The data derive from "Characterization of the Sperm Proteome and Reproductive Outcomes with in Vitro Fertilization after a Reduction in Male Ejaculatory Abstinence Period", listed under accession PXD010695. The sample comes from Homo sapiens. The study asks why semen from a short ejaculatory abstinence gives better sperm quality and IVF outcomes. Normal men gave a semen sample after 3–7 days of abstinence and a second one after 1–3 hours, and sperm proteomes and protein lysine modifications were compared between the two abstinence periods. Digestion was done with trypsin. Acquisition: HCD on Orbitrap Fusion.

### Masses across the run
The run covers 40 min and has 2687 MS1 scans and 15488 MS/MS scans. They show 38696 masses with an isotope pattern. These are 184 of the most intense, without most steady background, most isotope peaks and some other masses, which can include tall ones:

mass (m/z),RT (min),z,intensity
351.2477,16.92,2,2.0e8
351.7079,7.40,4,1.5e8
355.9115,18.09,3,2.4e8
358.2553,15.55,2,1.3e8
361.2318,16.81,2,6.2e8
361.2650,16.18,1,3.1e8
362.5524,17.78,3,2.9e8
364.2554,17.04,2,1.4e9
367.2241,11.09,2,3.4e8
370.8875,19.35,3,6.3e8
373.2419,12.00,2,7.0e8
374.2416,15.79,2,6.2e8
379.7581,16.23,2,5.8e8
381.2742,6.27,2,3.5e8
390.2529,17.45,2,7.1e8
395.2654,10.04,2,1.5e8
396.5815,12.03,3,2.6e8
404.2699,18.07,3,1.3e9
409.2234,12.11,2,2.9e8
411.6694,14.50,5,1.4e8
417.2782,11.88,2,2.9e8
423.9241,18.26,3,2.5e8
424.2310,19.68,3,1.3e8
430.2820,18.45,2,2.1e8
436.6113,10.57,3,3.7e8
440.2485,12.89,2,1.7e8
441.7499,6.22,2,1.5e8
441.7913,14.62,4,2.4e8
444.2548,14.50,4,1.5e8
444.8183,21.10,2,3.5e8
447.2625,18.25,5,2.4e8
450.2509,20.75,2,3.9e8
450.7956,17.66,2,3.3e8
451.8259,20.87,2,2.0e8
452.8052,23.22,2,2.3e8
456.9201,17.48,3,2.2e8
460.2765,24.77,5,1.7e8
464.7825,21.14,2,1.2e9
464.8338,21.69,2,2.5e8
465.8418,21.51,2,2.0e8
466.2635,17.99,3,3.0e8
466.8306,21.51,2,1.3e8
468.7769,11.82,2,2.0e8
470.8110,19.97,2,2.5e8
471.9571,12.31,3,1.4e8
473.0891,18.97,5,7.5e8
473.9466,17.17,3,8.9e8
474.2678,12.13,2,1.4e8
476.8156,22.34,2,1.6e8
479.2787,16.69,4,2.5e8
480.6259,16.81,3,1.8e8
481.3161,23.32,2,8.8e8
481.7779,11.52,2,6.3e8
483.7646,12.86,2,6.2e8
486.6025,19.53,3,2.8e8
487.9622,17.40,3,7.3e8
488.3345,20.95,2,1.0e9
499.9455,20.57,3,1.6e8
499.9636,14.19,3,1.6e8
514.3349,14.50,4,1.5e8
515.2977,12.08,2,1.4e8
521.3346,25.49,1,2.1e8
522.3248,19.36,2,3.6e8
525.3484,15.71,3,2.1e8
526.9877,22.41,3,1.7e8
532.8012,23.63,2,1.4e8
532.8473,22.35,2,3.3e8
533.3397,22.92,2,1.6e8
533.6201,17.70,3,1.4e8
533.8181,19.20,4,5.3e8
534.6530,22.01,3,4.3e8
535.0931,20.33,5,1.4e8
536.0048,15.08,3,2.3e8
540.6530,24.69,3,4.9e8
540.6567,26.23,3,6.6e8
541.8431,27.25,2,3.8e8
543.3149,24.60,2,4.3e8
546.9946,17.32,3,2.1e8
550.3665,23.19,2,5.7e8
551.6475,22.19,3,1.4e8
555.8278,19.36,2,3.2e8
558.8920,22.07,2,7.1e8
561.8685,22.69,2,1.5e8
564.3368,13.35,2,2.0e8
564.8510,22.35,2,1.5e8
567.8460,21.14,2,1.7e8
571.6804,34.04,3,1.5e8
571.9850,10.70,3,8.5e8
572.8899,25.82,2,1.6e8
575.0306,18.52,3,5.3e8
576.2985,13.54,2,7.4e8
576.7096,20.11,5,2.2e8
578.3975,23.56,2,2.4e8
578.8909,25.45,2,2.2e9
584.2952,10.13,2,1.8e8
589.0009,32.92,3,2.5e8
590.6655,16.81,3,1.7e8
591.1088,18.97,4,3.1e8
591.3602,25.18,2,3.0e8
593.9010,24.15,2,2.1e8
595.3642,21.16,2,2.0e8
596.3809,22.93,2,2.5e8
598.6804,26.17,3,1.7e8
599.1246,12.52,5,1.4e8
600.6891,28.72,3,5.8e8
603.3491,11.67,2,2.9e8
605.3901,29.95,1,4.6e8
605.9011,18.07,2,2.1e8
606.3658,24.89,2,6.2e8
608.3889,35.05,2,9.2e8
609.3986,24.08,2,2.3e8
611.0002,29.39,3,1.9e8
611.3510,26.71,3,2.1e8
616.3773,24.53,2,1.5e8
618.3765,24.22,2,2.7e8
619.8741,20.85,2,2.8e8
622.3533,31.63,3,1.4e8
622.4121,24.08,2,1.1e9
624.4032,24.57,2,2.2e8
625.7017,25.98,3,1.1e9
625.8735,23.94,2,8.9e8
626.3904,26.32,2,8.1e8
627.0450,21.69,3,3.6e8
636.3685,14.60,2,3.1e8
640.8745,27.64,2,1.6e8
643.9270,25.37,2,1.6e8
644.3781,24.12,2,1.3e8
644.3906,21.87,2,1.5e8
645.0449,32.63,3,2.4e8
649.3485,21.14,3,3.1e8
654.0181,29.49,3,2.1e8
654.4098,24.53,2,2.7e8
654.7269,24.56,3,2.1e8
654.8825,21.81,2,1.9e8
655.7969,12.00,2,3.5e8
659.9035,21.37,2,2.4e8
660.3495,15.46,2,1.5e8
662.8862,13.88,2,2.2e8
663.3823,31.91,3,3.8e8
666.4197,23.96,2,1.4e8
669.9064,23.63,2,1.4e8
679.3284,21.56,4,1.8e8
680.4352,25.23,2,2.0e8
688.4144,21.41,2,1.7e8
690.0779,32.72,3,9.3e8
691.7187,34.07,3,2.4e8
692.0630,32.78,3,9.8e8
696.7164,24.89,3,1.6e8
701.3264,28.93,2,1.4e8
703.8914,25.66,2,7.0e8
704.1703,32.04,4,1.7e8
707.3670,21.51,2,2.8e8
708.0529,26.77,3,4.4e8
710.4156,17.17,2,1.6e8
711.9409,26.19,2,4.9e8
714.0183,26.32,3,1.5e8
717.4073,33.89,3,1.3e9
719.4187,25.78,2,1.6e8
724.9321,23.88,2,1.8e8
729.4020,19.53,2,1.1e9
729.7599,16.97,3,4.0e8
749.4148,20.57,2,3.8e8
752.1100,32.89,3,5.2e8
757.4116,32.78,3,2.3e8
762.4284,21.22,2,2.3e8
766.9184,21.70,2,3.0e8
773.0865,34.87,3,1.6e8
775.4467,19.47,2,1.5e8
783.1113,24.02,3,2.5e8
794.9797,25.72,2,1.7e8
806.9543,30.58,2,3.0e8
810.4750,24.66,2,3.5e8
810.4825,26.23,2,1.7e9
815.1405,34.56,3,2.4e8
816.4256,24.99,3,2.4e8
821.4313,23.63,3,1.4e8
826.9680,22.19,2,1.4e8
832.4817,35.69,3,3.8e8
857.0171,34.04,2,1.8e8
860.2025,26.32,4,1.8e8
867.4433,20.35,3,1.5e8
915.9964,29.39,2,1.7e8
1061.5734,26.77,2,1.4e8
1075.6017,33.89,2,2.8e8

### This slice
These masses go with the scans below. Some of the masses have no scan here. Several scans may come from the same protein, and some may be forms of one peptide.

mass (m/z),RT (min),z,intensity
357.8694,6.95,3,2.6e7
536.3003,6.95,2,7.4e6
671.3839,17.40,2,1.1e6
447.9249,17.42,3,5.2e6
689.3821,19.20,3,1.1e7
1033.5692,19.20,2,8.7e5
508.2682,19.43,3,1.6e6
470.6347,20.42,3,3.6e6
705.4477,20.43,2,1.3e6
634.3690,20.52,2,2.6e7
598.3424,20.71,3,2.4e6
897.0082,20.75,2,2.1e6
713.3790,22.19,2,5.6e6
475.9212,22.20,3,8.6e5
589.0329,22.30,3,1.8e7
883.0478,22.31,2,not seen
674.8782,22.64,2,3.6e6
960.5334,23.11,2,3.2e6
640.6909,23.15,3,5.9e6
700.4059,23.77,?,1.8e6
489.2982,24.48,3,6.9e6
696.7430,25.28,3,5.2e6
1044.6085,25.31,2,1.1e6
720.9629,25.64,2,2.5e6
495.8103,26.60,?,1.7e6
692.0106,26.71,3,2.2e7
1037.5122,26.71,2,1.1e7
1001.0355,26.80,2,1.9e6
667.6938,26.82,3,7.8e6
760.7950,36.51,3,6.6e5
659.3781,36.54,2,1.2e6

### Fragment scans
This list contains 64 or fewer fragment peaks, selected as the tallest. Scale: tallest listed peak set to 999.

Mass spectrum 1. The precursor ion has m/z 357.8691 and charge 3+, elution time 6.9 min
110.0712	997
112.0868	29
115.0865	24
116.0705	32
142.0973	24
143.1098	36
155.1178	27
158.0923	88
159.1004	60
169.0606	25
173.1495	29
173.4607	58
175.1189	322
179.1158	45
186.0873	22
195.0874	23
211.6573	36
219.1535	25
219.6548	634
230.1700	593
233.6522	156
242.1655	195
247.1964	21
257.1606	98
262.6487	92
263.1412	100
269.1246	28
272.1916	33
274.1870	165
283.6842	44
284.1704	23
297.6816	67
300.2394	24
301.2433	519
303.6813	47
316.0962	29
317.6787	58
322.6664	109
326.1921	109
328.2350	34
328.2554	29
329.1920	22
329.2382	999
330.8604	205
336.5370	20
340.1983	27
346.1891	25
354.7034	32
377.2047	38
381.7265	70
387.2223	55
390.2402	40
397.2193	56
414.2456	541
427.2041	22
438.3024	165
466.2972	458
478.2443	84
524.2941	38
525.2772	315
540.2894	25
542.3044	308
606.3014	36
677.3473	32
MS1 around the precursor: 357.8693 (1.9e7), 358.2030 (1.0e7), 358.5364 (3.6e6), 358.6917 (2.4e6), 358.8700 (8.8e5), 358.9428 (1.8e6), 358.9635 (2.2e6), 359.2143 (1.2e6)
Sequence: (tmt)-VHQGM(ox)VR
Probability correct: 99%
From: Isoaspartyl peptidase/L-asparaginase (ASRGL1, Q7L266)
Annotated peaks: 110.07 is imm. H | 112.09 is imm. R-NH3 | 158.09 is y(1)-NH3 | 175.12 is y(1) | 186.09 is int. QG | 230.17 is tag ion | 233.65 is b(2)^2+ | 257.16 is y(2)-NH3 | 274.19 is y(2) | 297.68 is b(3)^2+ | 301.24 is a(1) | 317.68 is b(4)-NH3^2+ | 326.19 is b(4)^2+ | 329.24 is b(1) | 336.54 is precursor-CH4SO^3+ | 414.25 is y(4)-CH4SO | 438.30 is a(2) | 466.30 is b(2) | 478.24 is y(4) | 542.30 is y(5)-CH4SO | 606.30 is y(5)

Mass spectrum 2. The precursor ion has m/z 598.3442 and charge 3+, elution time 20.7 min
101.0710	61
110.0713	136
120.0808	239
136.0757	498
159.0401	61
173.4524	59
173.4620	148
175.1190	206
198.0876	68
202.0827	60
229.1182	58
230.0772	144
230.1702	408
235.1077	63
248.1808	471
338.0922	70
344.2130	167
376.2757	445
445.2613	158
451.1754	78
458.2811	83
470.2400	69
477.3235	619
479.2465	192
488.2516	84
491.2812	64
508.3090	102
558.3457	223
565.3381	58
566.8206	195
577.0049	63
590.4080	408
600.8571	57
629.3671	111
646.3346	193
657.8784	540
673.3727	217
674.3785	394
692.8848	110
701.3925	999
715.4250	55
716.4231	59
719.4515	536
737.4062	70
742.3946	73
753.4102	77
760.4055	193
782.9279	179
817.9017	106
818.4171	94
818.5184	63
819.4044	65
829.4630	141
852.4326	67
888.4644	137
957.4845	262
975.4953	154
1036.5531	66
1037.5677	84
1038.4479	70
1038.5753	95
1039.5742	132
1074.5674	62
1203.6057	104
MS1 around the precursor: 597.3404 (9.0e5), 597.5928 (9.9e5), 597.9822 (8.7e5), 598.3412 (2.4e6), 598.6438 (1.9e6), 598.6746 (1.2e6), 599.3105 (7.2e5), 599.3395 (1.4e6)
Sequence: (tmt)-SQLN(deam)SQSVEITK(tmt)
Probability correct: 90%
From: General vesicular transport factor p115 (USO1, O60763)
Annotated peaks: 101.07 is imm. Q | 230.17 is tag ion | 376.28 is y(1) | 445.26 is b(2) | 477.32 is y(2) | 508.31 is y(7)-H2O^2+ | 558.35 is b(3) | 590.41 is y(3) | 673.37 is b(4) | 719.45 is y(4) | 742.39 is b(5)-H2O | 760.41 is b(5) | 818.52 is y(5) | 888.46 is b(6) | 957.48 is b(7)-H2O | 975.50 is b(7) | 1074.57 is b(8) | 1203.61 is b(9)

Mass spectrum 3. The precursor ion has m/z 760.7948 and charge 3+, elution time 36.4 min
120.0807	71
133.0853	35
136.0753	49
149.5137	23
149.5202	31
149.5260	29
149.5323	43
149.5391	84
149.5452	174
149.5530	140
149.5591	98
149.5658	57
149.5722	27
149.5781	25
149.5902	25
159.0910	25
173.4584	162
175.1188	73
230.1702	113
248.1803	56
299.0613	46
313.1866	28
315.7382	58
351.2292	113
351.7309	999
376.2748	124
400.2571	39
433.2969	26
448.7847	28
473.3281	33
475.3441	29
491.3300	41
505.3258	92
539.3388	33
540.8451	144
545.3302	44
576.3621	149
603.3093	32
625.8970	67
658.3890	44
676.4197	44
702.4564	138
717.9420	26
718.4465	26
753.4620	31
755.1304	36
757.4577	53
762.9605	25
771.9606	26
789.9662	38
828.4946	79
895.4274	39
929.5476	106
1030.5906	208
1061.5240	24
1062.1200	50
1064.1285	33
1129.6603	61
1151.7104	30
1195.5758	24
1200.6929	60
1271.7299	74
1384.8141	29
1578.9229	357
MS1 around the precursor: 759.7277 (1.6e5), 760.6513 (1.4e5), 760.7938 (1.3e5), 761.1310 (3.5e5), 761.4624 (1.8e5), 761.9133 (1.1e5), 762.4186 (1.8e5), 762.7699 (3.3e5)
Sequence: (tmt)-K(tmt)DPPLAAVTTAVQELLR
Probability correct: 99%
From: Superkiller complex protein 2 (SKIC2, Q15477)
Annotated peaks: 175.12 is y(1) | 230.17 is tag ion | 351.73 is b(2)^2+ | 400.26 is b(3)^2+ | 448.78 is b(4)^2+ | 505.33 is b(5)^2+ | 540.85 is b(6)^2+ | 576.36 is b(7)^2+ | 625.90 is b(8)^2+ | 658.39 is y(5) | 676.42 is b(9)^2+ | 702.46 is b(2) | 717.94 is b(10)-H2O^2+ | 718.45 is b(10)-H2O^2+ 13C | 753.46 is b(11)-H2O^2+ | 757.46 is y(6) | 789.97 is y(15)^2+ | 828.49 is y(7) | 929.55 is y(8) | 1030.59 is y(9) | 1129.66 is y(10) | 1151.71 is b(7) | 1200.69 is y(11) | 1271.73 is y(12) | 1384.81 is y(13) | 1578.92 is y(15)

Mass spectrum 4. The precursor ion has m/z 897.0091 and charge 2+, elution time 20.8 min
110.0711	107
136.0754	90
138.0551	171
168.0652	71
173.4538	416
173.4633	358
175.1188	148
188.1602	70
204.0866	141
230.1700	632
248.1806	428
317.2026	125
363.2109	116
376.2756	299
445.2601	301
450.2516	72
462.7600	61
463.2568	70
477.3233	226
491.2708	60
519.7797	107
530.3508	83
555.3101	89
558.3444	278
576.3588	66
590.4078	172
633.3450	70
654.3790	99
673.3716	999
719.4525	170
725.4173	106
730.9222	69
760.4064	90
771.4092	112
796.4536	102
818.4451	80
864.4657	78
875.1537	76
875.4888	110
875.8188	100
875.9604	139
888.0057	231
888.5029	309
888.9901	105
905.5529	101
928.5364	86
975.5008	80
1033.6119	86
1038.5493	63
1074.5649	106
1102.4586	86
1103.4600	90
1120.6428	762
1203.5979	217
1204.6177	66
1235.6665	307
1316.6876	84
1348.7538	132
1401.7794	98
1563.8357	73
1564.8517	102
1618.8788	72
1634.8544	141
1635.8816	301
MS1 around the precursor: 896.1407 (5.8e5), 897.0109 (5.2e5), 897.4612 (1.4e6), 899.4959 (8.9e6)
The same neutral mass as scan 2, in a different charge state and at about the same time. Recurring here: that scan's b(5), b(7), b(8), b(9), y(1), y(2), y(3) and y(4).
Sequence: (tmt)-SQLN(deam)SQSVEITK(tmt)
Probability correct: 99%
From: General vesicular transport factor p115 (USO1, O60763)
Annotated peaks: 230.17 is tag ion | 317.20 is b(1) | 376.28 is y(1) | 445.26 is b(2) | 477.32 is y(2) | 530.35 is a(3) | 558.34 is b(3) | 590.41 is y(3) | 673.37 is b(4) | 719.45 is y(4) | 760.41 is b(5) | 888.01 is precursor-H2O^2+ | 888.50 is precursor-NH3^2+ | 905.55 is y(6) | 975.50 is b(7) | 1033.61 is y(7) | 1074.56 is b(8) | 1120.64 is y(8) | 1203.60 is b(9) | 1235.67 is y(9) | 1316.69 is b(10) | 1348.75 is y(10)

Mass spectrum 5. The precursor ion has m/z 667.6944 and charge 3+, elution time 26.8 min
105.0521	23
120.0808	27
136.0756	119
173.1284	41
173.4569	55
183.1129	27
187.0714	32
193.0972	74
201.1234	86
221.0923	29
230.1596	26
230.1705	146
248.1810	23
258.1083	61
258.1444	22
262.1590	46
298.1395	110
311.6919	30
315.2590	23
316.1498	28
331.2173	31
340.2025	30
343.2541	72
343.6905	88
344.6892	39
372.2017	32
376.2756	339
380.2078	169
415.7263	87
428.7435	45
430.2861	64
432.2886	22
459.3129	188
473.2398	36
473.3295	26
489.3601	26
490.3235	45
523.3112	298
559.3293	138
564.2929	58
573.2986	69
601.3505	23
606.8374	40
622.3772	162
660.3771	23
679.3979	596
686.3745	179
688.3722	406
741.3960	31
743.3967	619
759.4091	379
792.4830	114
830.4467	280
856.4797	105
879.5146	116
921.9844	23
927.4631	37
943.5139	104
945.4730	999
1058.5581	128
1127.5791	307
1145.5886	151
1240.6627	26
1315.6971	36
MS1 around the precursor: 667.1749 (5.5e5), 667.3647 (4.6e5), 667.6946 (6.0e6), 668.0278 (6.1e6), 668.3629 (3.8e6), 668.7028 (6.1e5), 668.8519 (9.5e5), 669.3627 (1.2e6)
Sequence: (tmt)-TVEEAADLSLGYM(ox)K(tmt)
Probability correct: 99%
From: Isoaspartyl peptidase/L-asparaginase (ASRGL1, Q7L266)
Annotated peaks: 136.08 is imm. Y | 173.13 is int. LS-CO | 183.11 is int. LS-H2O | 187.07 is int. AD | 193.10 is int. GY-CO | 201.12 is int. LS | 221.09 is int. GY | 230.16 is y(2)-CH4SO^2+ | 230.17 is tag ion | 258.11 is int. AAD | 258.14 is int. SLG | 262.16 is y(2)^2+ | 298.14 is int. DLS-H2O | 311.69 is y(3)-CH4SO^2+ | 316.15 is int. DLS | 331.22 is b(1) | 340.20 is y(4)-CH4SO^2+ | 343.69 is y(3)^2+ | 372.20 is y(4)^2+ | 376.28 is y(1) | 428.74 is y(5)^2+ | 430.29 is b(2) | 459.31 is y(2)-CH4SO | 523.31 is y(2) | 559.33 is b(3) | 622.38 is y(3)-CH4SO | 660.38 is a(4) | 679.40 is y(4)-CH4SO | 686.37 is y(3) | 688.37 is b(4) | 741.40 is b(5)-H2O | 743.40 is y(4) | 759.41 is b(5) | 792.48 is y(5)-CH4SO | 830.45 is b(6) | 856.48 is y(5) | 879.51 is y(6)-CH4SO | 927.46 is b(7)-H2O | 943.51 is y(6) | 945.47 is b(7) | 1058.56 is b(8) | 1127.58 is b(9)-H2O | 1145.59 is b(9) | 1240.66 is b(10)-H2O | 1315.70 is b(11)

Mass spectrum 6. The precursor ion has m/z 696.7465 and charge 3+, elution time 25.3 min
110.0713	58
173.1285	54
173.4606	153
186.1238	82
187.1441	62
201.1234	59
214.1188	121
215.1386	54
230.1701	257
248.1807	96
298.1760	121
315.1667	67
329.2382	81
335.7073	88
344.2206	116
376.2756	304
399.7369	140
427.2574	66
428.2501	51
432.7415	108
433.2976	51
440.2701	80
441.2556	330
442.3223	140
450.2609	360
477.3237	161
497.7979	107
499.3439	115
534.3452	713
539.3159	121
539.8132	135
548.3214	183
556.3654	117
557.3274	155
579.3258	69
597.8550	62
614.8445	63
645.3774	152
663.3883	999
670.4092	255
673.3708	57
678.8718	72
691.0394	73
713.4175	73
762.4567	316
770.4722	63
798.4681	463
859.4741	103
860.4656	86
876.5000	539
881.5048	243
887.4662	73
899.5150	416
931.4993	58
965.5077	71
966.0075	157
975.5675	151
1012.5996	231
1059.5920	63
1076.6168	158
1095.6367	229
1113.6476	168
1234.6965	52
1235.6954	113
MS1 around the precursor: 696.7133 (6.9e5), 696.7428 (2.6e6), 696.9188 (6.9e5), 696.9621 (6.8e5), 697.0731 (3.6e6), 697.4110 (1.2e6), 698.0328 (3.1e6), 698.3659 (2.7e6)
Sequence: (tmt)-VLGGNQTLTVNVEGTK(tmt)
Probability correct: 90%
From: Nucleoporin p54 (NUP54, Q7Z3B4)
Annotated peaks: 173.13 is int. TV-CO | 186.12 is int. VN-CO | 187.14 is int. TL-CO | 201.12 is int. TV | 214.12 is int. VN | 215.14 is int. TL | 230.17 is tag ion | 315.17 is int. TVN | 329.24 is b(1) | 376.28 is y(1) | 428.25 is int. LTVN | 442.32 is b(2) | 477.32 is y(2) | 499.34 is b(3) | 534.35 is y(3) | 556.37 is b(4) | 645.38 is y(4)-H2O | 663.39 is y(4) | 670.41 is b(5) | 762.46 is y(5) | 770.47 is a(6) | 798.47 is b(6) | 859.47 is y(6)-NH3 | 876.50 is y(6) | 881.50 is b(7)-H2O | 899.52 is b(7) | 975.57 is y(7) | 1012.60 is b(8) | 1059.59 is y(8)-NH3 | 1076.62 is y(8) | 1095.64 is b(9)-H2O | 1113.65 is b(9)

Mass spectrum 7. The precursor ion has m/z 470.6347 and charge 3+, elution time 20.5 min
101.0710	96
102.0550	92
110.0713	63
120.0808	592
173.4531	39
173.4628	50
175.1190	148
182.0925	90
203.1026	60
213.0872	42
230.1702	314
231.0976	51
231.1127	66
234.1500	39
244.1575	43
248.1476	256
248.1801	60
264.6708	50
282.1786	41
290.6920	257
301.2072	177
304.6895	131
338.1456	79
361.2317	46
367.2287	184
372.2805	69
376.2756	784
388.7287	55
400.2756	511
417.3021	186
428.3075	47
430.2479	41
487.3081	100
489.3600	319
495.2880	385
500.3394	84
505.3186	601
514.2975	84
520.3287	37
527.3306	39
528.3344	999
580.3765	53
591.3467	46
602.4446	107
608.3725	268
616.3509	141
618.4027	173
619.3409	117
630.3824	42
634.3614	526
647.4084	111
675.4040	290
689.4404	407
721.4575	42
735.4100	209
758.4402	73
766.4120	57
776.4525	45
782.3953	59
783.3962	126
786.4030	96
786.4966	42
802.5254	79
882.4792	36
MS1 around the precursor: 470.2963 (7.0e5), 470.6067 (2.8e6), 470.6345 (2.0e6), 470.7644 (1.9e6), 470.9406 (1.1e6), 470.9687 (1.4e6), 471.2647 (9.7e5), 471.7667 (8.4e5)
Sequence: (tmt)-HQIIAELK(tmt)
Probability correct: 99%
From: Intraflagellar transport protein 81 homolog (IFT81, Q8WYA0)
Annotated peaks: 101.07 is imm. Q | 102.06 is imm. E | 110.07 is imm. H | 230.17 is tag ion | 248.15 is b(2)^2+ | 304.69 is b(3)^2+ | 361.23 is b(4)^2+ | 367.23 is b(1) | 376.28 is y(1) | 489.36 is y(2) | 495.29 is b(2) | 580.38 is a(3) | 591.35 is b(3)-NH3 | 608.37 is b(3) | 618.40 is y(3) | 689.44 is y(4) | 721.46 is b(4) | 802.53 is y(5)
Probable co-eluting peptide: (tmt)-AVQFTEEK(tmt) [z=3] - 400.28 is b(2) | 505.32 is y(2) | 528.33 is b(3) | 634.36 is y(3) | 675.40 is b(4) | 735.41 is y(4) | 776.45 is b(5) | 882.48 is y(5)

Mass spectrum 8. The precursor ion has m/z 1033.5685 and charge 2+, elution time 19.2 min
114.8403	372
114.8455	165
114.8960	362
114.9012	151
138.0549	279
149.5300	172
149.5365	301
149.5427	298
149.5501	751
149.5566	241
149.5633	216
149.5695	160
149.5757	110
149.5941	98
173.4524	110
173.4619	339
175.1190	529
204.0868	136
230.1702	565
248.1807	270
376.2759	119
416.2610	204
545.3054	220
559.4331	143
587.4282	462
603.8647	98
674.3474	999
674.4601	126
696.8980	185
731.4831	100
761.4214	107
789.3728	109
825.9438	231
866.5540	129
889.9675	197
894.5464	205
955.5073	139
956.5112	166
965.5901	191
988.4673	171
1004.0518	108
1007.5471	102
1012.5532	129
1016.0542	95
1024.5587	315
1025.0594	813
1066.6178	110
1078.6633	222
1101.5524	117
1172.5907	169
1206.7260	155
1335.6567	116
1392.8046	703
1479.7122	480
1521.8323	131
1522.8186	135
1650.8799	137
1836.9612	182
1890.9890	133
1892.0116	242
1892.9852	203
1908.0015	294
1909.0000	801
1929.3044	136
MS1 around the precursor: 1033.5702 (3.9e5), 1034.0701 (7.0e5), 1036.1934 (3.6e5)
Sequence: (tmt)-K(tmt)SGYAIQADEEQLR
Probability correct: 99%
From: Nucleoporin p54 (NUP54, Q7Z3B4)
Annotated peaks: 175.12 is y(1) | 230.17 is tag ion | 416.26 is y(3) | 545.31 is y(4) | 559.43 is a(1) | 587.43 is b(1) | 603.86 is b(7)^2+ | 674.35 is y(5) | 674.46 is b(2) | 696.90 is b(9)^2+ | 731.48 is b(3) | 761.42 is b(10)^2+ | 789.37 is y(6) | 825.94 is b(11)^2+ | 866.55 is a(4) | 889.97 is b(12)^2+ | 894.55 is b(4) | 965.59 is b(5) | 988.47 is y(8) | 1024.56 is precursor-H2O^2+ | 1025.06 is precursor-NH3^2+ | 1078.66 is b(6) | 1101.55 is y(9) | 1172.59 is y(10) | 1206.73 is b(7) | 1335.66 is y(11) | 1392.80 is b(9) | 1479.71 is y(13) | 1521.83 is b(10) | 1650.88 is b(11) | 1892.01 is b(13)

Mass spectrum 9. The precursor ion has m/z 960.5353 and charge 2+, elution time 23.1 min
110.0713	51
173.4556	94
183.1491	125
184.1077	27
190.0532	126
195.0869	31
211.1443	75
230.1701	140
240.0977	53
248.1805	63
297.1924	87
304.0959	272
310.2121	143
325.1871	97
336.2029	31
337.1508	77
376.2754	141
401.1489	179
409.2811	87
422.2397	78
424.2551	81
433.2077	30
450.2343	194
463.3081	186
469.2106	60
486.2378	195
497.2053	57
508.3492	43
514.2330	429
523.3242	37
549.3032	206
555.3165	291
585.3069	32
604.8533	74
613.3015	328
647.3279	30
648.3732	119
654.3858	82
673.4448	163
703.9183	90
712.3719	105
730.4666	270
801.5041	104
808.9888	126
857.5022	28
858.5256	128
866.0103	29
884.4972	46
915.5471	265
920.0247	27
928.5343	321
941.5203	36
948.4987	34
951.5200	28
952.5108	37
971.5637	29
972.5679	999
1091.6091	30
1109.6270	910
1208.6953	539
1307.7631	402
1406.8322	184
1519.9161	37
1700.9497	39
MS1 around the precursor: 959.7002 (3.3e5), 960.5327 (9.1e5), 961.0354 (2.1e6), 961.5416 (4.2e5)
Sequence: (ac)-M(ox)NPIVVVHGGGAGPISK(tmt)
Probability correct: 99%
From: Isoaspartyl peptidase/L-asparaginase (ASRGL1, Q7L266)
Annotated peaks: 110.07 is imm. H | 183.15 is int. PI-CO | 190.05 is b(1) | 195.09 is int. HG | 211.14 is int. PI | 230.17 is tag ion | 240.10 is b(2)-CH4SO | 304.10 is b(2) | 310.21 is int. PIV | 325.19 is int. NPI | 336.20 is int. VVH | 337.15 is b(3)-CH4SO | 376.28 is y(1) | 401.15 is b(3) | 409.28 is int. PIVV | 424.26 is int. NPIV | 450.23 is b(4)-CH4SO | 463.31 is y(2) | 486.24 is a(4) | 497.21 is b(4)-NH3 | 508.35 is int. PIVVV | 514.23 is b(4) | 549.30 is b(5)-CH4SO | 555.32 is y(10)^2+ | 585.31 is a(5) | 604.85 is y(11)^2+ | 613.30 is b(5) | 648.37 is b(6)-CH4SO | 654.39 is y(12)^2+ | 673.44 is y(4) | 703.92 is y(13)^2+ | 712.37 is b(6) | 730.47 is y(5) | 801.50 is y(6) | 808.99 is y(15)^2+ | 857.50 is y(16)-NH3^2+ | 858.53 is y(7) | 866.01 is y(16)^2+ | 884.50 is b(8)-CH4SO | 915.55 is y(8) | 928.53 is precursor-CH4SO^2+ | 941.52 is b(9)-CH4SO | 948.50 is b(8) | 951.52 is precursor-H2O^2+ | 972.57 is y(9) | 1091.61 is y(10)-H2O | 1109.63 is y(10) | 1208.70 is y(11) | 1307.76 is y(12) | 1406.83 is y(13) | 1519.92 is y(14)

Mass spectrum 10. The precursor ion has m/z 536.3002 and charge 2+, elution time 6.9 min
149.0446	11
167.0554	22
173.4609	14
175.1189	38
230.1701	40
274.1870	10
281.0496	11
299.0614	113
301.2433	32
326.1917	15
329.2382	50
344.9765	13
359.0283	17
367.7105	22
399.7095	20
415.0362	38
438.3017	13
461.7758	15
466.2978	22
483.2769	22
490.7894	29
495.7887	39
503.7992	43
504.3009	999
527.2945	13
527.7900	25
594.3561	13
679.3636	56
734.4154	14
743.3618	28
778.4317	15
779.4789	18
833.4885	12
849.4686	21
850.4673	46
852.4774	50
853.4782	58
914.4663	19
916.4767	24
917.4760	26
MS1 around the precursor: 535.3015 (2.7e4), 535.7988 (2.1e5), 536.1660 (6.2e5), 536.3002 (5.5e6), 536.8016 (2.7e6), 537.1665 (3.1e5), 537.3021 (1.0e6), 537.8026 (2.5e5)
The same neutral mass as scan 1, at another charge and at about the same time. Recurring here: that scan's b(1), b(2), b(4)^2+, y(1) and y(2).
Sequence: (tmt)-VHQGM(ox)VR
Probability correct: 90%
From: Isoaspartyl peptidase/L-asparaginase (ASRGL1, Q7L266)
Annotated peaks: 175.12 is y(1) | 230.17 is tag ion | 274.19 is y(2) | 301.24 is a(1) | 326.19 is b(4)^2+ | 329.24 is b(1) | 399.71 is b(5)^2+ | 438.30 is a(2) | 466.30 is b(2) | 504.30 is precursor-CH4SO^2+ | 527.29 is precursor-H2O^2+ | 527.79 is precursor-NH3^2+ | 594.36 is b(3) | 679.36 is y(6)-CH4SO | 734.42 is b(5)-CH4SO | 743.36 is y(6)

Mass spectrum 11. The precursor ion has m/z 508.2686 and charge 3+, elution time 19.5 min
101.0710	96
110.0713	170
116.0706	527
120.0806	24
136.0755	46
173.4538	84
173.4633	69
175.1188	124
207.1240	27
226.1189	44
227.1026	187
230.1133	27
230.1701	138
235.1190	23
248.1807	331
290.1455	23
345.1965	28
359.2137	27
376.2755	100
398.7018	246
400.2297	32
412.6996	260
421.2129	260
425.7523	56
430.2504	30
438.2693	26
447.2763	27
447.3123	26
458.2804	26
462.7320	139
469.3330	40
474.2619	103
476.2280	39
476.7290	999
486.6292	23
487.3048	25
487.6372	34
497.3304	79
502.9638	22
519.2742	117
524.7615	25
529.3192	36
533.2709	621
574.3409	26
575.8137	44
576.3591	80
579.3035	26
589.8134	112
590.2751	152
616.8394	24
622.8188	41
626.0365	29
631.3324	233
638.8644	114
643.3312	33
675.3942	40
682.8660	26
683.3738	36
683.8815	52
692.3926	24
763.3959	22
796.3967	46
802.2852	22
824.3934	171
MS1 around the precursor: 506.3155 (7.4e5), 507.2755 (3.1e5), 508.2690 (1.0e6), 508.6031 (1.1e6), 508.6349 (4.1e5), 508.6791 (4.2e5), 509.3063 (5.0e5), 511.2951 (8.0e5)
Sequence: (tmt)-EAC(cam)PHQLLTQP
Probability correct: 99%
From: Testis-expressed protein 101 (TEX101, Q9BY14)
Annotated peaks: 101.07 is imm. Q | 110.07 is imm. H | 116.07 is y(1) | 207.12 is int. PH-CO | 226.12 is y(2)-H2O | 227.10 is y(2)-NH3 | 230.11 is int. TQ | 230.17 is tag ion | 235.12 is int. PH | 359.21 is b(1) | 412.70 is b(5)^2+ | 430.25 is b(2) | 476.73 is b(6)^2+ | 524.76 is b(7)-NH3^2+ | 533.27 is b(7)^2+ | 589.81 is b(8)^2+ | 590.28 is b(3) | 631.33 is b(9)-H2O^2+ | 796.40 is a(5) | 824.39 is b(5)

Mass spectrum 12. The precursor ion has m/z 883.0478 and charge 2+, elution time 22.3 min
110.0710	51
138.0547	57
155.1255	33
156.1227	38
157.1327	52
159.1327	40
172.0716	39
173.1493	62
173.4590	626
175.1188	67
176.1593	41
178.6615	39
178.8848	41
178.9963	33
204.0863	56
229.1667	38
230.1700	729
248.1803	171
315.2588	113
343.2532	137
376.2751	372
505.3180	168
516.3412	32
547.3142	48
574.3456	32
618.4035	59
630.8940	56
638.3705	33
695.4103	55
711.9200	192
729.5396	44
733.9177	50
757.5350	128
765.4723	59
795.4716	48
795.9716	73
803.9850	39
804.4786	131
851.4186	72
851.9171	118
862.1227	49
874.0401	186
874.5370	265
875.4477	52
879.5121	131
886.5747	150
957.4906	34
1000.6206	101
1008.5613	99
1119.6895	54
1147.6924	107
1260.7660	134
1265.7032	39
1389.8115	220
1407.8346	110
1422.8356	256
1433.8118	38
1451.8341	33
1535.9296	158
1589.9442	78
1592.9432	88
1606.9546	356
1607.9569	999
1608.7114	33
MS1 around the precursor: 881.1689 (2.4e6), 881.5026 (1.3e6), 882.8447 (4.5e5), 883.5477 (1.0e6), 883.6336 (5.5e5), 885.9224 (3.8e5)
Sequence: (tmt)-IGK(tmt)ENFIEK(tmt)
Probability correct: 99%
From: General vesicular transport factor p115 (USO1, O60763)
Annotated peaks: 230.17 is tag ion | 315.26 is a(1) | 343.25 is b(1) | 376.28 is y(1) | 505.32 is y(2) | 574.35 is b(6)^2+ | 618.40 is y(3) | 630.89 is b(7)^2+ | 695.41 is b(8)^2+ | 711.92 is y(8)^2+ | 729.54 is a(3) | 757.54 is b(3) | 765.47 is y(4) | 874.04 is precursor-H2O^2+ | 874.54 is precursor-NH3^2+ | 879.51 is y(5) | 886.57 is b(4) | 1000.62 is b(5) | 1008.56 is y(6) | 1119.69 is a(6) | 1147.69 is b(6) | 1260.77 is b(7) | 1389.81 is b(8) | 1422.84 is y(8)

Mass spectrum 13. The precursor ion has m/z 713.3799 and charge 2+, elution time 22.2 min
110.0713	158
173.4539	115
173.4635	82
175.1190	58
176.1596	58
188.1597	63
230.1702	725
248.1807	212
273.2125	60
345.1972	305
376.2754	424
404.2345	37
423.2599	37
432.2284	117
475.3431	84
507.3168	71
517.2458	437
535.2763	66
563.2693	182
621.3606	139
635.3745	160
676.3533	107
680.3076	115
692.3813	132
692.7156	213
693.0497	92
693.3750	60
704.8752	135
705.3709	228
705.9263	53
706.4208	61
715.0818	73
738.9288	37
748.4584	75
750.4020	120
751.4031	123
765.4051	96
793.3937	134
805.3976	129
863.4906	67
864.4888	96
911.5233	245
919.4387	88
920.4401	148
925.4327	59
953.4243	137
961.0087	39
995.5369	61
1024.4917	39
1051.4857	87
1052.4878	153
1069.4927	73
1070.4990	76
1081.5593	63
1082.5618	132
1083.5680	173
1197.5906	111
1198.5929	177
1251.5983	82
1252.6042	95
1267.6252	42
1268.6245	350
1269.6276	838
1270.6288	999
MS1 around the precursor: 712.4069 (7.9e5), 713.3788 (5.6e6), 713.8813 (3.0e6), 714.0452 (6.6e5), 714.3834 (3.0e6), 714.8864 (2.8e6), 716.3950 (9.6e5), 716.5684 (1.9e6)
Sequence: (tmt)-DSMIENMK(tmt)
Probability correct: 99%
From: General vesicular transport factor p115 (USO1, O60763)
Annotated peaks: 230.17 is tag ion | 345.20 is b(1) | 376.28 is y(1) | 404.23 is a(2) | 432.23 is b(2) | 507.32 is y(2) | 535.28 is a(3) | 563.27 is b(3) | 621.36 is y(3) | 676.35 is b(4) | 750.40 is y(4) | 805.40 is b(5) | 863.49 is y(5) | 919.44 is b(6) | 1081.56 is y(7)

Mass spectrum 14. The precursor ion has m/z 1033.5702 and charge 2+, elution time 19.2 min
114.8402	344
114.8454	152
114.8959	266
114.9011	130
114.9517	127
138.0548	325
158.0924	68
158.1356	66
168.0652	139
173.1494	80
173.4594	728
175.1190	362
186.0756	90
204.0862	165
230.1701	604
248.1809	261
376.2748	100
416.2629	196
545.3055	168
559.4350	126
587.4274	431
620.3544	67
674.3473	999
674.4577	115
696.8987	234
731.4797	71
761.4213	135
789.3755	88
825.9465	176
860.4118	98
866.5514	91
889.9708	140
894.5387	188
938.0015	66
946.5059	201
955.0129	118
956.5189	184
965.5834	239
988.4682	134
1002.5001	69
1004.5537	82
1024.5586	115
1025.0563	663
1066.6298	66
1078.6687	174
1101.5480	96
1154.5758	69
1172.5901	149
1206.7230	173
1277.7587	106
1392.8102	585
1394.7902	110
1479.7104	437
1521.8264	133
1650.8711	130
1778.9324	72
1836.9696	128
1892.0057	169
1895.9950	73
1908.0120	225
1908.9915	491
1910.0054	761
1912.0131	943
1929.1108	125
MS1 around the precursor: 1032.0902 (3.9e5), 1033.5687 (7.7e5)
Same precursor as scan 8 and at about the same time. Recurring here: that scan's y(3), y(4), y(5), y(6), y(8), y(9), y(10) and y(13).
Sequence: (tmt)-K(tmt)SGYAIQADEEQLR
Probability correct: 99%
From: Nucleoporin p54 (NUP54, Q7Z3B4)
Annotated peaks: 158.09 is y(1)-NH3 | 175.12 is y(1) | 230.17 is tag ion | 416.26 is y(3) | 545.31 is y(4) | 559.44 is a(1) | 587.43 is b(1) | 674.35 is y(5) | 674.46 is b(2) | 696.90 is b(9)^2+ | 731.48 is b(3) | 761.42 is b(10)^2+ | 789.38 is y(6) | 825.95 is b(11)^2+ | 860.41 is y(7) | 866.55 is a(4) | 889.97 is b(12)^2+ | 894.54 is b(4) | 938.00 is b(13)-NH3^2+ | 946.51 is b(13)^2+ | 965.58 is b(5) | 988.47 is y(8) | 1024.56 is precursor-H2O^2+ | 1025.06 is precursor-NH3^2+ | 1078.67 is b(6) | 1101.55 is y(9) | 1154.58 is y(10)-H2O | 1172.59 is y(10) | 1206.72 is b(7) | 1277.76 is b(8) | 1479.71 is y(13) | 1521.83 is b(10) | 1650.87 is b(11) | 1778.93 is b(12) | 1892.01 is b(13)

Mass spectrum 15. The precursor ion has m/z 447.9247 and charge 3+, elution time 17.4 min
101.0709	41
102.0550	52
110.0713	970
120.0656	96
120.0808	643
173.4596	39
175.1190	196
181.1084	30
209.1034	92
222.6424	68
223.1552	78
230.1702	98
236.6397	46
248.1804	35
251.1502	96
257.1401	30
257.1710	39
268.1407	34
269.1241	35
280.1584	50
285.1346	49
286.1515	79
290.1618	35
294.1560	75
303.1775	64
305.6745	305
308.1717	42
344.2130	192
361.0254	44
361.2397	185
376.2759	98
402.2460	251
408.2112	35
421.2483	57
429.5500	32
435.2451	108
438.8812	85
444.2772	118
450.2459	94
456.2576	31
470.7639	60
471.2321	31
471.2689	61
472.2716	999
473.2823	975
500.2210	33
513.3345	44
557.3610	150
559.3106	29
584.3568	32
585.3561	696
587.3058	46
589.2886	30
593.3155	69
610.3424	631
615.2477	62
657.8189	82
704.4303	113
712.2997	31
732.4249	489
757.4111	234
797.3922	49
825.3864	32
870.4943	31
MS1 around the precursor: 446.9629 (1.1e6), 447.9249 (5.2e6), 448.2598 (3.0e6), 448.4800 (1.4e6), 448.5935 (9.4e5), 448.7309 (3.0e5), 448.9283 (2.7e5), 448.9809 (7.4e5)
Sequence: (tmt)-NQLFHAVQR
Probability correct: 99%
From: Intraflagellar transport protein 81 homolog (IFT81, Q8WYA0)
Annotated peaks: 101.07 is imm. Q | 110.07 is imm. H | 120.08 is imm. F | 175.12 is y(1) | 181.11 is int. HA-CO | 209.10 is int. HA | 230.17 is tag ion | 257.14 is int. FH-CO | 285.13 is int. FH | 286.15 is y(2)-NH3 | 303.18 is y(2) | 305.67 is y(5)^2+ | 308.17 is int. HAV | 344.21 is b(1) | 402.25 is y(3) | 435.25 is b(5)^2+ | 444.28 is a(2) | 456.26 is y(4)-NH3 | 470.76 is b(6)^2+ | 471.27 is b(6)^2+ 13C | 472.27 is b(2) | 473.28 is y(4) | 557.36 is a(3) | 585.36 is b(3) | 593.32 is y(5)-NH3 | 610.34 is y(5) | 704.43 is a(4) | 732.42 is b(4) | 757.41 is y(6) | 870.49 is y(7)

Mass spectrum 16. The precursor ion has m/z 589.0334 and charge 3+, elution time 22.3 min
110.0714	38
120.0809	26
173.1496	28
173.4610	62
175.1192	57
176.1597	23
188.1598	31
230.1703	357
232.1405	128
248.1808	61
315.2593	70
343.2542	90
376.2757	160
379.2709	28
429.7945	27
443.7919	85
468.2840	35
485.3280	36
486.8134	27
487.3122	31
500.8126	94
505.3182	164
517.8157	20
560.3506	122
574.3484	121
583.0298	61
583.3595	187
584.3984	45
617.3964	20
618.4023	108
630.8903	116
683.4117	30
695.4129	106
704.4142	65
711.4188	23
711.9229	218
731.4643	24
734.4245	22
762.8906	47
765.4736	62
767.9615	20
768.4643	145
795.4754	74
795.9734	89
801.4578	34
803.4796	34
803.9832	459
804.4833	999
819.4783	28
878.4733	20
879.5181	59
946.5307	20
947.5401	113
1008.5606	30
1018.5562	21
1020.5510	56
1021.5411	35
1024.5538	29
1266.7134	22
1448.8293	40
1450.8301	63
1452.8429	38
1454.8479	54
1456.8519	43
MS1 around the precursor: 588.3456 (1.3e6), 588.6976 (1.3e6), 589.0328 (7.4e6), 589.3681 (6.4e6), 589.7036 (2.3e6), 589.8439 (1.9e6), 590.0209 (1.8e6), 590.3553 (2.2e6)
Same neutral mass as scan 12, at another charge and at about the same time. Recurring here: scan 12's b(8)^2+, y(1), y(2), y(3), y(4), y(5), y(6) and y(8)^2+.
Sequence: (tmt)-IGK(tmt)ENFIEK(tmt)
Probability correct: 99%
From: General vesicular transport factor p115 (USO1, O60763)
Annotated peaks: 120.08 is imm. F | 230.17 is tag ion | 315.26 is a(1) | 343.25 is b(1) | 376.28 is y(1) | 379.27 is b(3)^2+ | 443.79 is b(4)^2+ | 487.31 is y(2)-H2O | 500.81 is b(5)^2+ | 505.32 is y(2) | 574.35 is b(6)^2+ | 583.03 is precursor-H2O^3+ | 583.36 is precursor-NH3^3+ | 618.40 is y(3) | 630.89 is b(7)^2+ | 683.41 is y(7)^2+ | 695.41 is b(8)^2+ | 711.92 is y(8)^2+ | 765.47 is y(4) | 879.52 is y(5) | 1008.56 is y(6)

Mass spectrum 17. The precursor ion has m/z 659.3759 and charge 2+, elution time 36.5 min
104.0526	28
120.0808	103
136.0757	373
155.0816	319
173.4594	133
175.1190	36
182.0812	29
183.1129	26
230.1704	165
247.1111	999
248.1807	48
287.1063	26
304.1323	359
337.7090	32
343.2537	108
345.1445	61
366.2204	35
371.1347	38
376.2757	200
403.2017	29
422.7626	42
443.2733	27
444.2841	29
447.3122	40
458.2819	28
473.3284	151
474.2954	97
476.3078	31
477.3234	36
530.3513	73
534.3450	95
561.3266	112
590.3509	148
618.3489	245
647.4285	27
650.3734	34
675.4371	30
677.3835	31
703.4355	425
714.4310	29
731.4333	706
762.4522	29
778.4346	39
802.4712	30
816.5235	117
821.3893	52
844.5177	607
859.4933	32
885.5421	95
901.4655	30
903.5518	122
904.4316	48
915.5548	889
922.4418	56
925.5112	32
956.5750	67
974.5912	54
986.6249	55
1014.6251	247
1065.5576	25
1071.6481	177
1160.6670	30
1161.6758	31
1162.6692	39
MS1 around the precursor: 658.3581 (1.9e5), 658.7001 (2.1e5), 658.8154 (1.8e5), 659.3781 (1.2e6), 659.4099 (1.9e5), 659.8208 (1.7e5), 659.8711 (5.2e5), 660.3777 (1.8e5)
Sequence: (tmt)-LMSGILAVGPM
Probability correct: 99%
From: Testis-expressed protein 101 (TEX101, Q9BY14)
Annotated peaks: 104.05 is imm. M | 155.08 is int. GP | 230.17 is tag ion | 247.11 is y(2) | 304.13 is y(3) | 343.25 is b(1) | 403.20 is y(4) | 474.30 is b(2) | 561.33 is b(3) | 590.35 is a(4) | 618.35 is b(4) | 650.37 is precursor-H2O^2+ | 703.44 is a(5) | 731.43 is b(5) | 816.52 is a(6) | 844.52 is b(6) | 915.55 is b(7) | 986.62 is a(8) | 1014.63 is b(8) | 1071.65 is b(9)

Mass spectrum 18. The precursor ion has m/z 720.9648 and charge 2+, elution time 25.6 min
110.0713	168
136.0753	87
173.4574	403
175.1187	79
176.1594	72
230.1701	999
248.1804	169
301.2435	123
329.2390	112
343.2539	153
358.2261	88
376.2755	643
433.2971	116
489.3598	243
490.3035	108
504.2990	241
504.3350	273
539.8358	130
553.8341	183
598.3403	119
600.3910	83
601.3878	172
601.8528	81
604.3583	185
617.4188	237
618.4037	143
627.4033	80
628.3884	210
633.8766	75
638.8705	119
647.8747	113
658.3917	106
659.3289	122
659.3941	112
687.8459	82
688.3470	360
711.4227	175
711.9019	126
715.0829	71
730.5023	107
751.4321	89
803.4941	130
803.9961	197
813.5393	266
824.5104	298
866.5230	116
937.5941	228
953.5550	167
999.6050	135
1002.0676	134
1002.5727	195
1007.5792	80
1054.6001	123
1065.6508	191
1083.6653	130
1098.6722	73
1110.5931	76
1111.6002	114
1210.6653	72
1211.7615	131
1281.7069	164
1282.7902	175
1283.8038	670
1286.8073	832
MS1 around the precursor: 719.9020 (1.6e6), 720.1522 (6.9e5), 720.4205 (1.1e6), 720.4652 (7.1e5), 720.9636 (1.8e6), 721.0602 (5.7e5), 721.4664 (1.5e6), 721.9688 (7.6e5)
Sequence: (tmt)-LVGEPVLGAK(tmt)
Probability correct: 99%
From: Superkiller complex protein 2 (SKIC2, Q15477)
Annotated peaks: 230.17 is tag ion | 343.25 is b(1) | 376.28 is y(1) | 504.34 is y(3) | 600.39 is y(4)-NH3 | 617.42 is y(4) | 628.39 is b(4) | 813.54 is y(6) | 824.51 is b(6) | 937.59 is b(7) | 999.61 is y(8) | 1065.65 is b(9) | 1098.67 is y(9)

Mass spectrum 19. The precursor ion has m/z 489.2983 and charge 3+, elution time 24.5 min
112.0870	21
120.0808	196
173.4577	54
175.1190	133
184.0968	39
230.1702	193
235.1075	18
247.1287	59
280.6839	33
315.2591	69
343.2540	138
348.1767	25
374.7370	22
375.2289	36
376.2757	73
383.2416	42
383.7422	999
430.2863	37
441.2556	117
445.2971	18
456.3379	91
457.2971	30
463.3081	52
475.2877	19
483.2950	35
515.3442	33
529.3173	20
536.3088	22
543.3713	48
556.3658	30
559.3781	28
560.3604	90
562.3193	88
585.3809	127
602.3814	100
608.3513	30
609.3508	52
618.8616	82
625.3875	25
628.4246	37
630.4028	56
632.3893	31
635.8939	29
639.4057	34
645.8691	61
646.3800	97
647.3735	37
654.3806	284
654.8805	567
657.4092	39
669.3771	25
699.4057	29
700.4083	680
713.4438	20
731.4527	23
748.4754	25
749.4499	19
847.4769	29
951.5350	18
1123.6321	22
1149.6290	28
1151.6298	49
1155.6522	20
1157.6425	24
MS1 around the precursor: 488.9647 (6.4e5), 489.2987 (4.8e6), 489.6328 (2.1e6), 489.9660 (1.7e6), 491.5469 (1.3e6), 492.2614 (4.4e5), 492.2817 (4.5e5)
Sequence: (tmt)-ILEDFSK(tmt)R
Probability correct: 99%
From: Superkiller complex protein 2 (SKIC2, Q15477)
Annotated peaks: 112.09 is imm. R-NH3 | 120.08 is imm. F | 175.12 is y(1) | 230.17 is tag ion | 235.11 is int. FS | 315.26 is a(1) | 343.25 is b(1) | 374.74 is y(4)-H2O^2+ | 375.23 is y(4)-NH3^2+ | 383.74 is y(4)^2+ | 441.26 is y(5)^2+ | 445.30 is int. SK(tmt) | 456.34 is b(2) | 483.30 is precursor-H2O^3+ | 562.32 is y(7)^2+ | 585.38 is b(3) | 602.38 is y(3)-NH3 | 700.41 is b(4) | 749.45 is y(4)-NH3 | 847.48 is b(5) | 1123.63 is y(7)

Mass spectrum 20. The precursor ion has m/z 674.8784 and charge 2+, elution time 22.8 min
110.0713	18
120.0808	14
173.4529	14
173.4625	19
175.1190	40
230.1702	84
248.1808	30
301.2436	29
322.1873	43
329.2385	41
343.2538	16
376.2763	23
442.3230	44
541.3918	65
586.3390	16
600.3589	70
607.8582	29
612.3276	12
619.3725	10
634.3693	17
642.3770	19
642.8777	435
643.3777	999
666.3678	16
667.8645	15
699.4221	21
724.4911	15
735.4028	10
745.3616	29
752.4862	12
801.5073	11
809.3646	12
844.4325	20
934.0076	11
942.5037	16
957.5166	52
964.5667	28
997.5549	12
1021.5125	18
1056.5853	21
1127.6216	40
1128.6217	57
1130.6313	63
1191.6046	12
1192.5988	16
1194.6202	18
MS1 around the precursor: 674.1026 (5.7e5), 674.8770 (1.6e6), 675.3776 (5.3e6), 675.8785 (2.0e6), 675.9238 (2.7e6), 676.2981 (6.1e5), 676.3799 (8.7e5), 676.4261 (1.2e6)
Sequence: (tmt)-LNELM(ox)SQIR
Probability correct: 90%
From: Nucleoporin p54 (NUP54, Q7Z3B4)
Annotated peaks: 175.12 is y(1) | 230.17 is tag ion | 343.25 is b(1) | 586.34 is b(3) | 642.88 is precursor-CH4SO^2+ | 666.37 is precursor-NH3^2+ | 699.42 is b(4) | 942.50 is y(8)-CH4SO | 997.55 is b(7)-CH4SO

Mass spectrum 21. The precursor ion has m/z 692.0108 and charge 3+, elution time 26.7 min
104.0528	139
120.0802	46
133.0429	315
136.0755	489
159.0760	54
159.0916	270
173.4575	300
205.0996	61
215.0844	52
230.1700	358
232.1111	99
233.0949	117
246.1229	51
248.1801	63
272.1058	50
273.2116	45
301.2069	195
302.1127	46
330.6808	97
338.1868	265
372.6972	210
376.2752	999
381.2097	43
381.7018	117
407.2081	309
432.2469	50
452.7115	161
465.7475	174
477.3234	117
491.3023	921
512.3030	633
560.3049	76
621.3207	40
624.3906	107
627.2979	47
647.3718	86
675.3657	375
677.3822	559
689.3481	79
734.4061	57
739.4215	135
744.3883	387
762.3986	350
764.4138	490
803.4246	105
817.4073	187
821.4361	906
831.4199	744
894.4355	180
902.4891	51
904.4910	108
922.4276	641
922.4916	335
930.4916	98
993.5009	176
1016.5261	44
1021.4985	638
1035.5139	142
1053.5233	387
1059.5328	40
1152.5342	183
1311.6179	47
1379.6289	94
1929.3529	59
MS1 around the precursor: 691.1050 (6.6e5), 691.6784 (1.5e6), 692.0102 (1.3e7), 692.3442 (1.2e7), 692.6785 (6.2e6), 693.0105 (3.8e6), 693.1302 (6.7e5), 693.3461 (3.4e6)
Sequence: (tmt)-APNYSC(cam)VMTGSWDK(tmt)
Probability correct: 99%
From: mRNA export factor RAE1 (RAE1, P78406)
Annotated peaks: 104.05 is imm. M | 133.04 is imm. C(cam) | 136.08 is imm. Y | 159.08 is int. TG | 159.09 is imm. W | 205.10 is int. MT-CO | 215.08 is int. MT-H2O | 230.17 is tag ion | 233.09 is int. MT | 273.21 is a(1) | 301.21 is b(1) | 302.11 is int. WD | 330.68 is y(3)-NH3^2+ | 376.28 is y(1) | 491.30 is y(2) | 512.30 is b(3) | 647.37 is a(4) | 675.37 is b(4) | 677.38 is y(3) | 734.41 is a(5) | 744.39 is b(5)-H2O | 762.40 is b(5) | 764.41 is y(4) | 803.42 is y(5)-H2O | 821.44 is y(5) | 894.44 is a(6) | 922.43 is b(6) | 922.49 is y(6) | 993.50 is a(7) | 1021.50 is b(7) | 1035.51 is y(7)-H2O | 1053.52 is y(7) | 1152.53 is b(8) | 1379.63 is b(11)-H2O
Probable co-eluting peptide: (tmt)-AMQEQLENYDFTK(tmt) [z=3] - 432.25 is b(2) | 477.32 is y(2) | 560.30 is b(3) | 624.39 is y(3) | 689.35 is b(4) | 739.42 is y(4) | 817.41 is b(5) | 930.49 is b(6) | 1016.53 is y(6) | 1059.53 is b(7)

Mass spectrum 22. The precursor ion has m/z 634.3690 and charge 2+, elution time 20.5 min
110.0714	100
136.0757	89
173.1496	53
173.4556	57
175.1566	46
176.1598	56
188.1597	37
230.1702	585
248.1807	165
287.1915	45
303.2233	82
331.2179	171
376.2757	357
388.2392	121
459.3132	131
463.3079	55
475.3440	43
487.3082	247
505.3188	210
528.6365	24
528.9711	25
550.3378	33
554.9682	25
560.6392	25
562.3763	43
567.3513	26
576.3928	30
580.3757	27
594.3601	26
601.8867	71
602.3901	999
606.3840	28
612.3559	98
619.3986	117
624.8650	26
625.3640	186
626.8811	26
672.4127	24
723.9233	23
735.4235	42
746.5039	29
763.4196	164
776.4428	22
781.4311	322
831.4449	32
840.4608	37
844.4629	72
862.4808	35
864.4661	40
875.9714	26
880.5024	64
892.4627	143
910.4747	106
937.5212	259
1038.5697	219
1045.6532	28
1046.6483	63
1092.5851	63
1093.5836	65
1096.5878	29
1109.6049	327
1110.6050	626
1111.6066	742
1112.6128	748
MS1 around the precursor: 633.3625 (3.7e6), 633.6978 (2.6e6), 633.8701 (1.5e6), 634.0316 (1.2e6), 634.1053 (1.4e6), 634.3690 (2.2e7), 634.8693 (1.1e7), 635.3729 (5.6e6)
Sequence: (tmt)-TGVFEEK(tmt)
Probability correct: 95%
From: Calmegin (CLGN, O14967)
Annotated peaks: 230.17 is tag ion | 303.22 is a(1) | 331.22 is b(1) | 376.28 is y(1) | 388.24 is b(2) | 459.31 is a(3) | 487.31 is b(3) | 505.32 is y(2) | 625.36 is precursor-H2O^2+ | 735.42 is a(5) | 763.42 is b(5) | 781.43 is y(4) | 862.48 is y(5)-H2O | 864.47 is a(6) | 880.50 is y(5) | 892.46 is b(6) | 937.52 is y(6)

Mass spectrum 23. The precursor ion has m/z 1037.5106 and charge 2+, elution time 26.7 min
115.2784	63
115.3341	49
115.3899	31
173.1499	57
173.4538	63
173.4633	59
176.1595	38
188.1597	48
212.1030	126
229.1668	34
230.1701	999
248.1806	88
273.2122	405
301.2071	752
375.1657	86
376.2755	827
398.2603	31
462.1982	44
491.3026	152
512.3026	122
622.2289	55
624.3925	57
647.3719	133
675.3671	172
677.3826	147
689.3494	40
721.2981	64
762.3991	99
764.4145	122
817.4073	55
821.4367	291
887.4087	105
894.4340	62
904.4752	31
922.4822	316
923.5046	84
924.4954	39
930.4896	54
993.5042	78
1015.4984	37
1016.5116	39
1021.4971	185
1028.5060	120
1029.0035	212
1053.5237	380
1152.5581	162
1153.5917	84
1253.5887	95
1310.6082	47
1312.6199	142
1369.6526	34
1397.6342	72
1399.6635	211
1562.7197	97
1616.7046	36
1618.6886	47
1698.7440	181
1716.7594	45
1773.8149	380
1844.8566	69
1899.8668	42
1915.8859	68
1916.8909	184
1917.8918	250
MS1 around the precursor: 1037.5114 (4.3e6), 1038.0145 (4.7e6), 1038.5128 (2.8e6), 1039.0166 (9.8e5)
The same neutral mass as scan 21, in a different charge state and at about the same time. Recurring here: that scan's b(7), y(1), y(2), y(3), y(4), y(5), y(6) and y(7).
Sequence: (tmt)-APNYSC(cam)VMTGSWDK(tmt)
Probability correct: 99%
From: mRNA export factor RAE1 (RAE1, P78406)
Annotated peaks: 212.10 is int. PN | 230.17 is tag ion | 273.21 is a(1) | 301.21 is b(1) | 375.17 is int. PNY | 376.28 is y(1) | 398.26 is b(2) | 462.20 is int. PNYS | 491.30 is y(2) | 512.30 is b(3) | 622.23 is int. PNYSC(cam) | 647.37 is a(4) | 675.37 is b(4) | 677.38 is y(3) | 721.30 is int. PNYSC(cam)V | 762.40 is b(5) | 764.41 is y(4) | 821.44 is y(5) | 887.41 is y(13)^2+ | 904.48 is y(6)-H2O | 922.48 is y(6) | 993.50 is a(7) | 1021.50 is b(7) | 1028.51 is precursor-H2O^2+ | 1029.00 is precursor-NH3^2+ | 1053.52 is y(7) | 1253.59 is b(9) | 1310.61 is b(10) | 1312.62 is y(9) | 1369.65 is a(11) | 1397.63 is b(11) | 1399.66 is y(10) | 1562.72 is y(11) | 1698.74 is b(13) | 1773.81 is y(13)

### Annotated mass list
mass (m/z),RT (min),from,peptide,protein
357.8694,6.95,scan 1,(tmt)-VHQGM(ox)VR,ASRGL1
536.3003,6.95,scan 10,(tmt)-VHQGM(ox)VR,ASRGL1
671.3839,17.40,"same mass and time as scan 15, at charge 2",(tmt)-NQLFHAVQR,IFT81
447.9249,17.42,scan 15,(tmt)-NQLFHAVQR,IFT81
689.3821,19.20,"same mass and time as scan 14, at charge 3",(tmt)-K(tmt)SGYAIQADEEQLR,NUP54
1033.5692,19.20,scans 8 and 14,(tmt)-K(tmt)SGYAIQADEEQLR,NUP54
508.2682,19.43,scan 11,(tmt)-EAC(cam)PHQLLTQP,TEX101
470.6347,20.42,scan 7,(tmt)-HQIIAELK(tmt),IFT81
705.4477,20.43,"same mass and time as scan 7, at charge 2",(tmt)-HQIIAELK(tmt),IFT81
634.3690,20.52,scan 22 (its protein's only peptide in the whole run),(tmt)-TGVFEEK(tmt),CLGN (rests on one peptide)
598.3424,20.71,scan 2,(tmt)-SQLN(deam)SQSVEITK(tmt),USO1
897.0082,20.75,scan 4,(tmt)-SQLN(deam)SQSVEITK(tmt),USO1
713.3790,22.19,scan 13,(tmt)-DSMIENMK(tmt),USO1
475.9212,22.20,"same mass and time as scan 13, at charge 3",(tmt)-DSMIENMK(tmt),USO1
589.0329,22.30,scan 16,(tmt)-IGK(tmt)ENFIEK(tmt),USO1
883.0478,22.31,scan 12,(tmt)-IGK(tmt)ENFIEK(tmt),USO1
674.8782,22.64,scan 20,(tmt)-LNELM(ox)SQIR,NUP54
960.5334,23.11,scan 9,(ac)-M(ox)NPIVVVHGGGAGPISK(tmt),ASRGL1
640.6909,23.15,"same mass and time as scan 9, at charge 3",(ac)-M(ox)NPIVVVHGGGAGPISK(tmt),ASRGL1
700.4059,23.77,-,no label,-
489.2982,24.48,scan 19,(tmt)-ILEDFSK(tmt)R,SKIC2
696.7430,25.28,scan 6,(tmt)-VLGGNQTLTVNVEGTK(tmt),NUP54
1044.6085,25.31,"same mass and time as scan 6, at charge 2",(tmt)-VLGGNQTLTVNVEGTK(tmt),NUP54
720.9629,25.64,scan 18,(tmt)-LVGEPVLGAK(tmt),SKIC2
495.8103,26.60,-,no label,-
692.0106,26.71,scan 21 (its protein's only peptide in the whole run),(tmt)-APNYSC(cam)VMTGSWDK(tmt),RAE1 (rests on one peptide)
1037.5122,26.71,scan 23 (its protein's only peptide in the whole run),(tmt)-APNYSC(cam)VMTGSWDK(tmt),RAE1 (rests on one peptide)
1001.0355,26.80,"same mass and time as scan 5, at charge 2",(tmt)-TVEEAADLSLGYM(ox)K(tmt),ASRGL1
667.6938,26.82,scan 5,(tmt)-TVEEAADLSLGYM(ox)K(tmt),ASRGL1
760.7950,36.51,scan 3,(tmt)-K(tmt)DPPLAAVTTAVQELLR,SKIC2
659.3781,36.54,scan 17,(tmt)-LMSGILAVGPM,TEX101

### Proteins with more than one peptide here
- Scans 1, 5, 9 and 10: 3 peptides of Isoaspartyl peptidase/L-asparaginase (ASRGL1, Q7L266). These scans cover residues 1-17, 23-29 and 243-256 of its 308 residues.
- Scans 2, 4, 12, 13 and 16: 3 peptides of General vesicular transport factor p115 (USO1, O60763). These scans cover residues 572-580, 757-764 and 799-810 of its 962 residues.
- Scans 3, 18 and 19: 3 peptides of Superkiller complex protein 2 (SKIC2, Q15477). These scans cover residues 940-947, 954-970 and 1216-1225 of its 1246 residues.
- Scans 6, 8, 14 and 20: 3 peptides of Nucleoporin p54 (NUP54, Q7Z3B4). These scans cover residues 216-231, 398-411 and 431-439 of its 507 residues.
- Scans 7 and 15: 2 peptides of Intraflagellar transport protein 81 homolog (IFT81, Q8WYA0). These scans cover residues 231-239 and 415-422 of its 676 residues.
- Scans 11 and 17: 2 peptides of Testis-expressed protein 101 (TEX101, Q9BY14). These scans cover residues 193-203 and 207-217 of its 249 residues.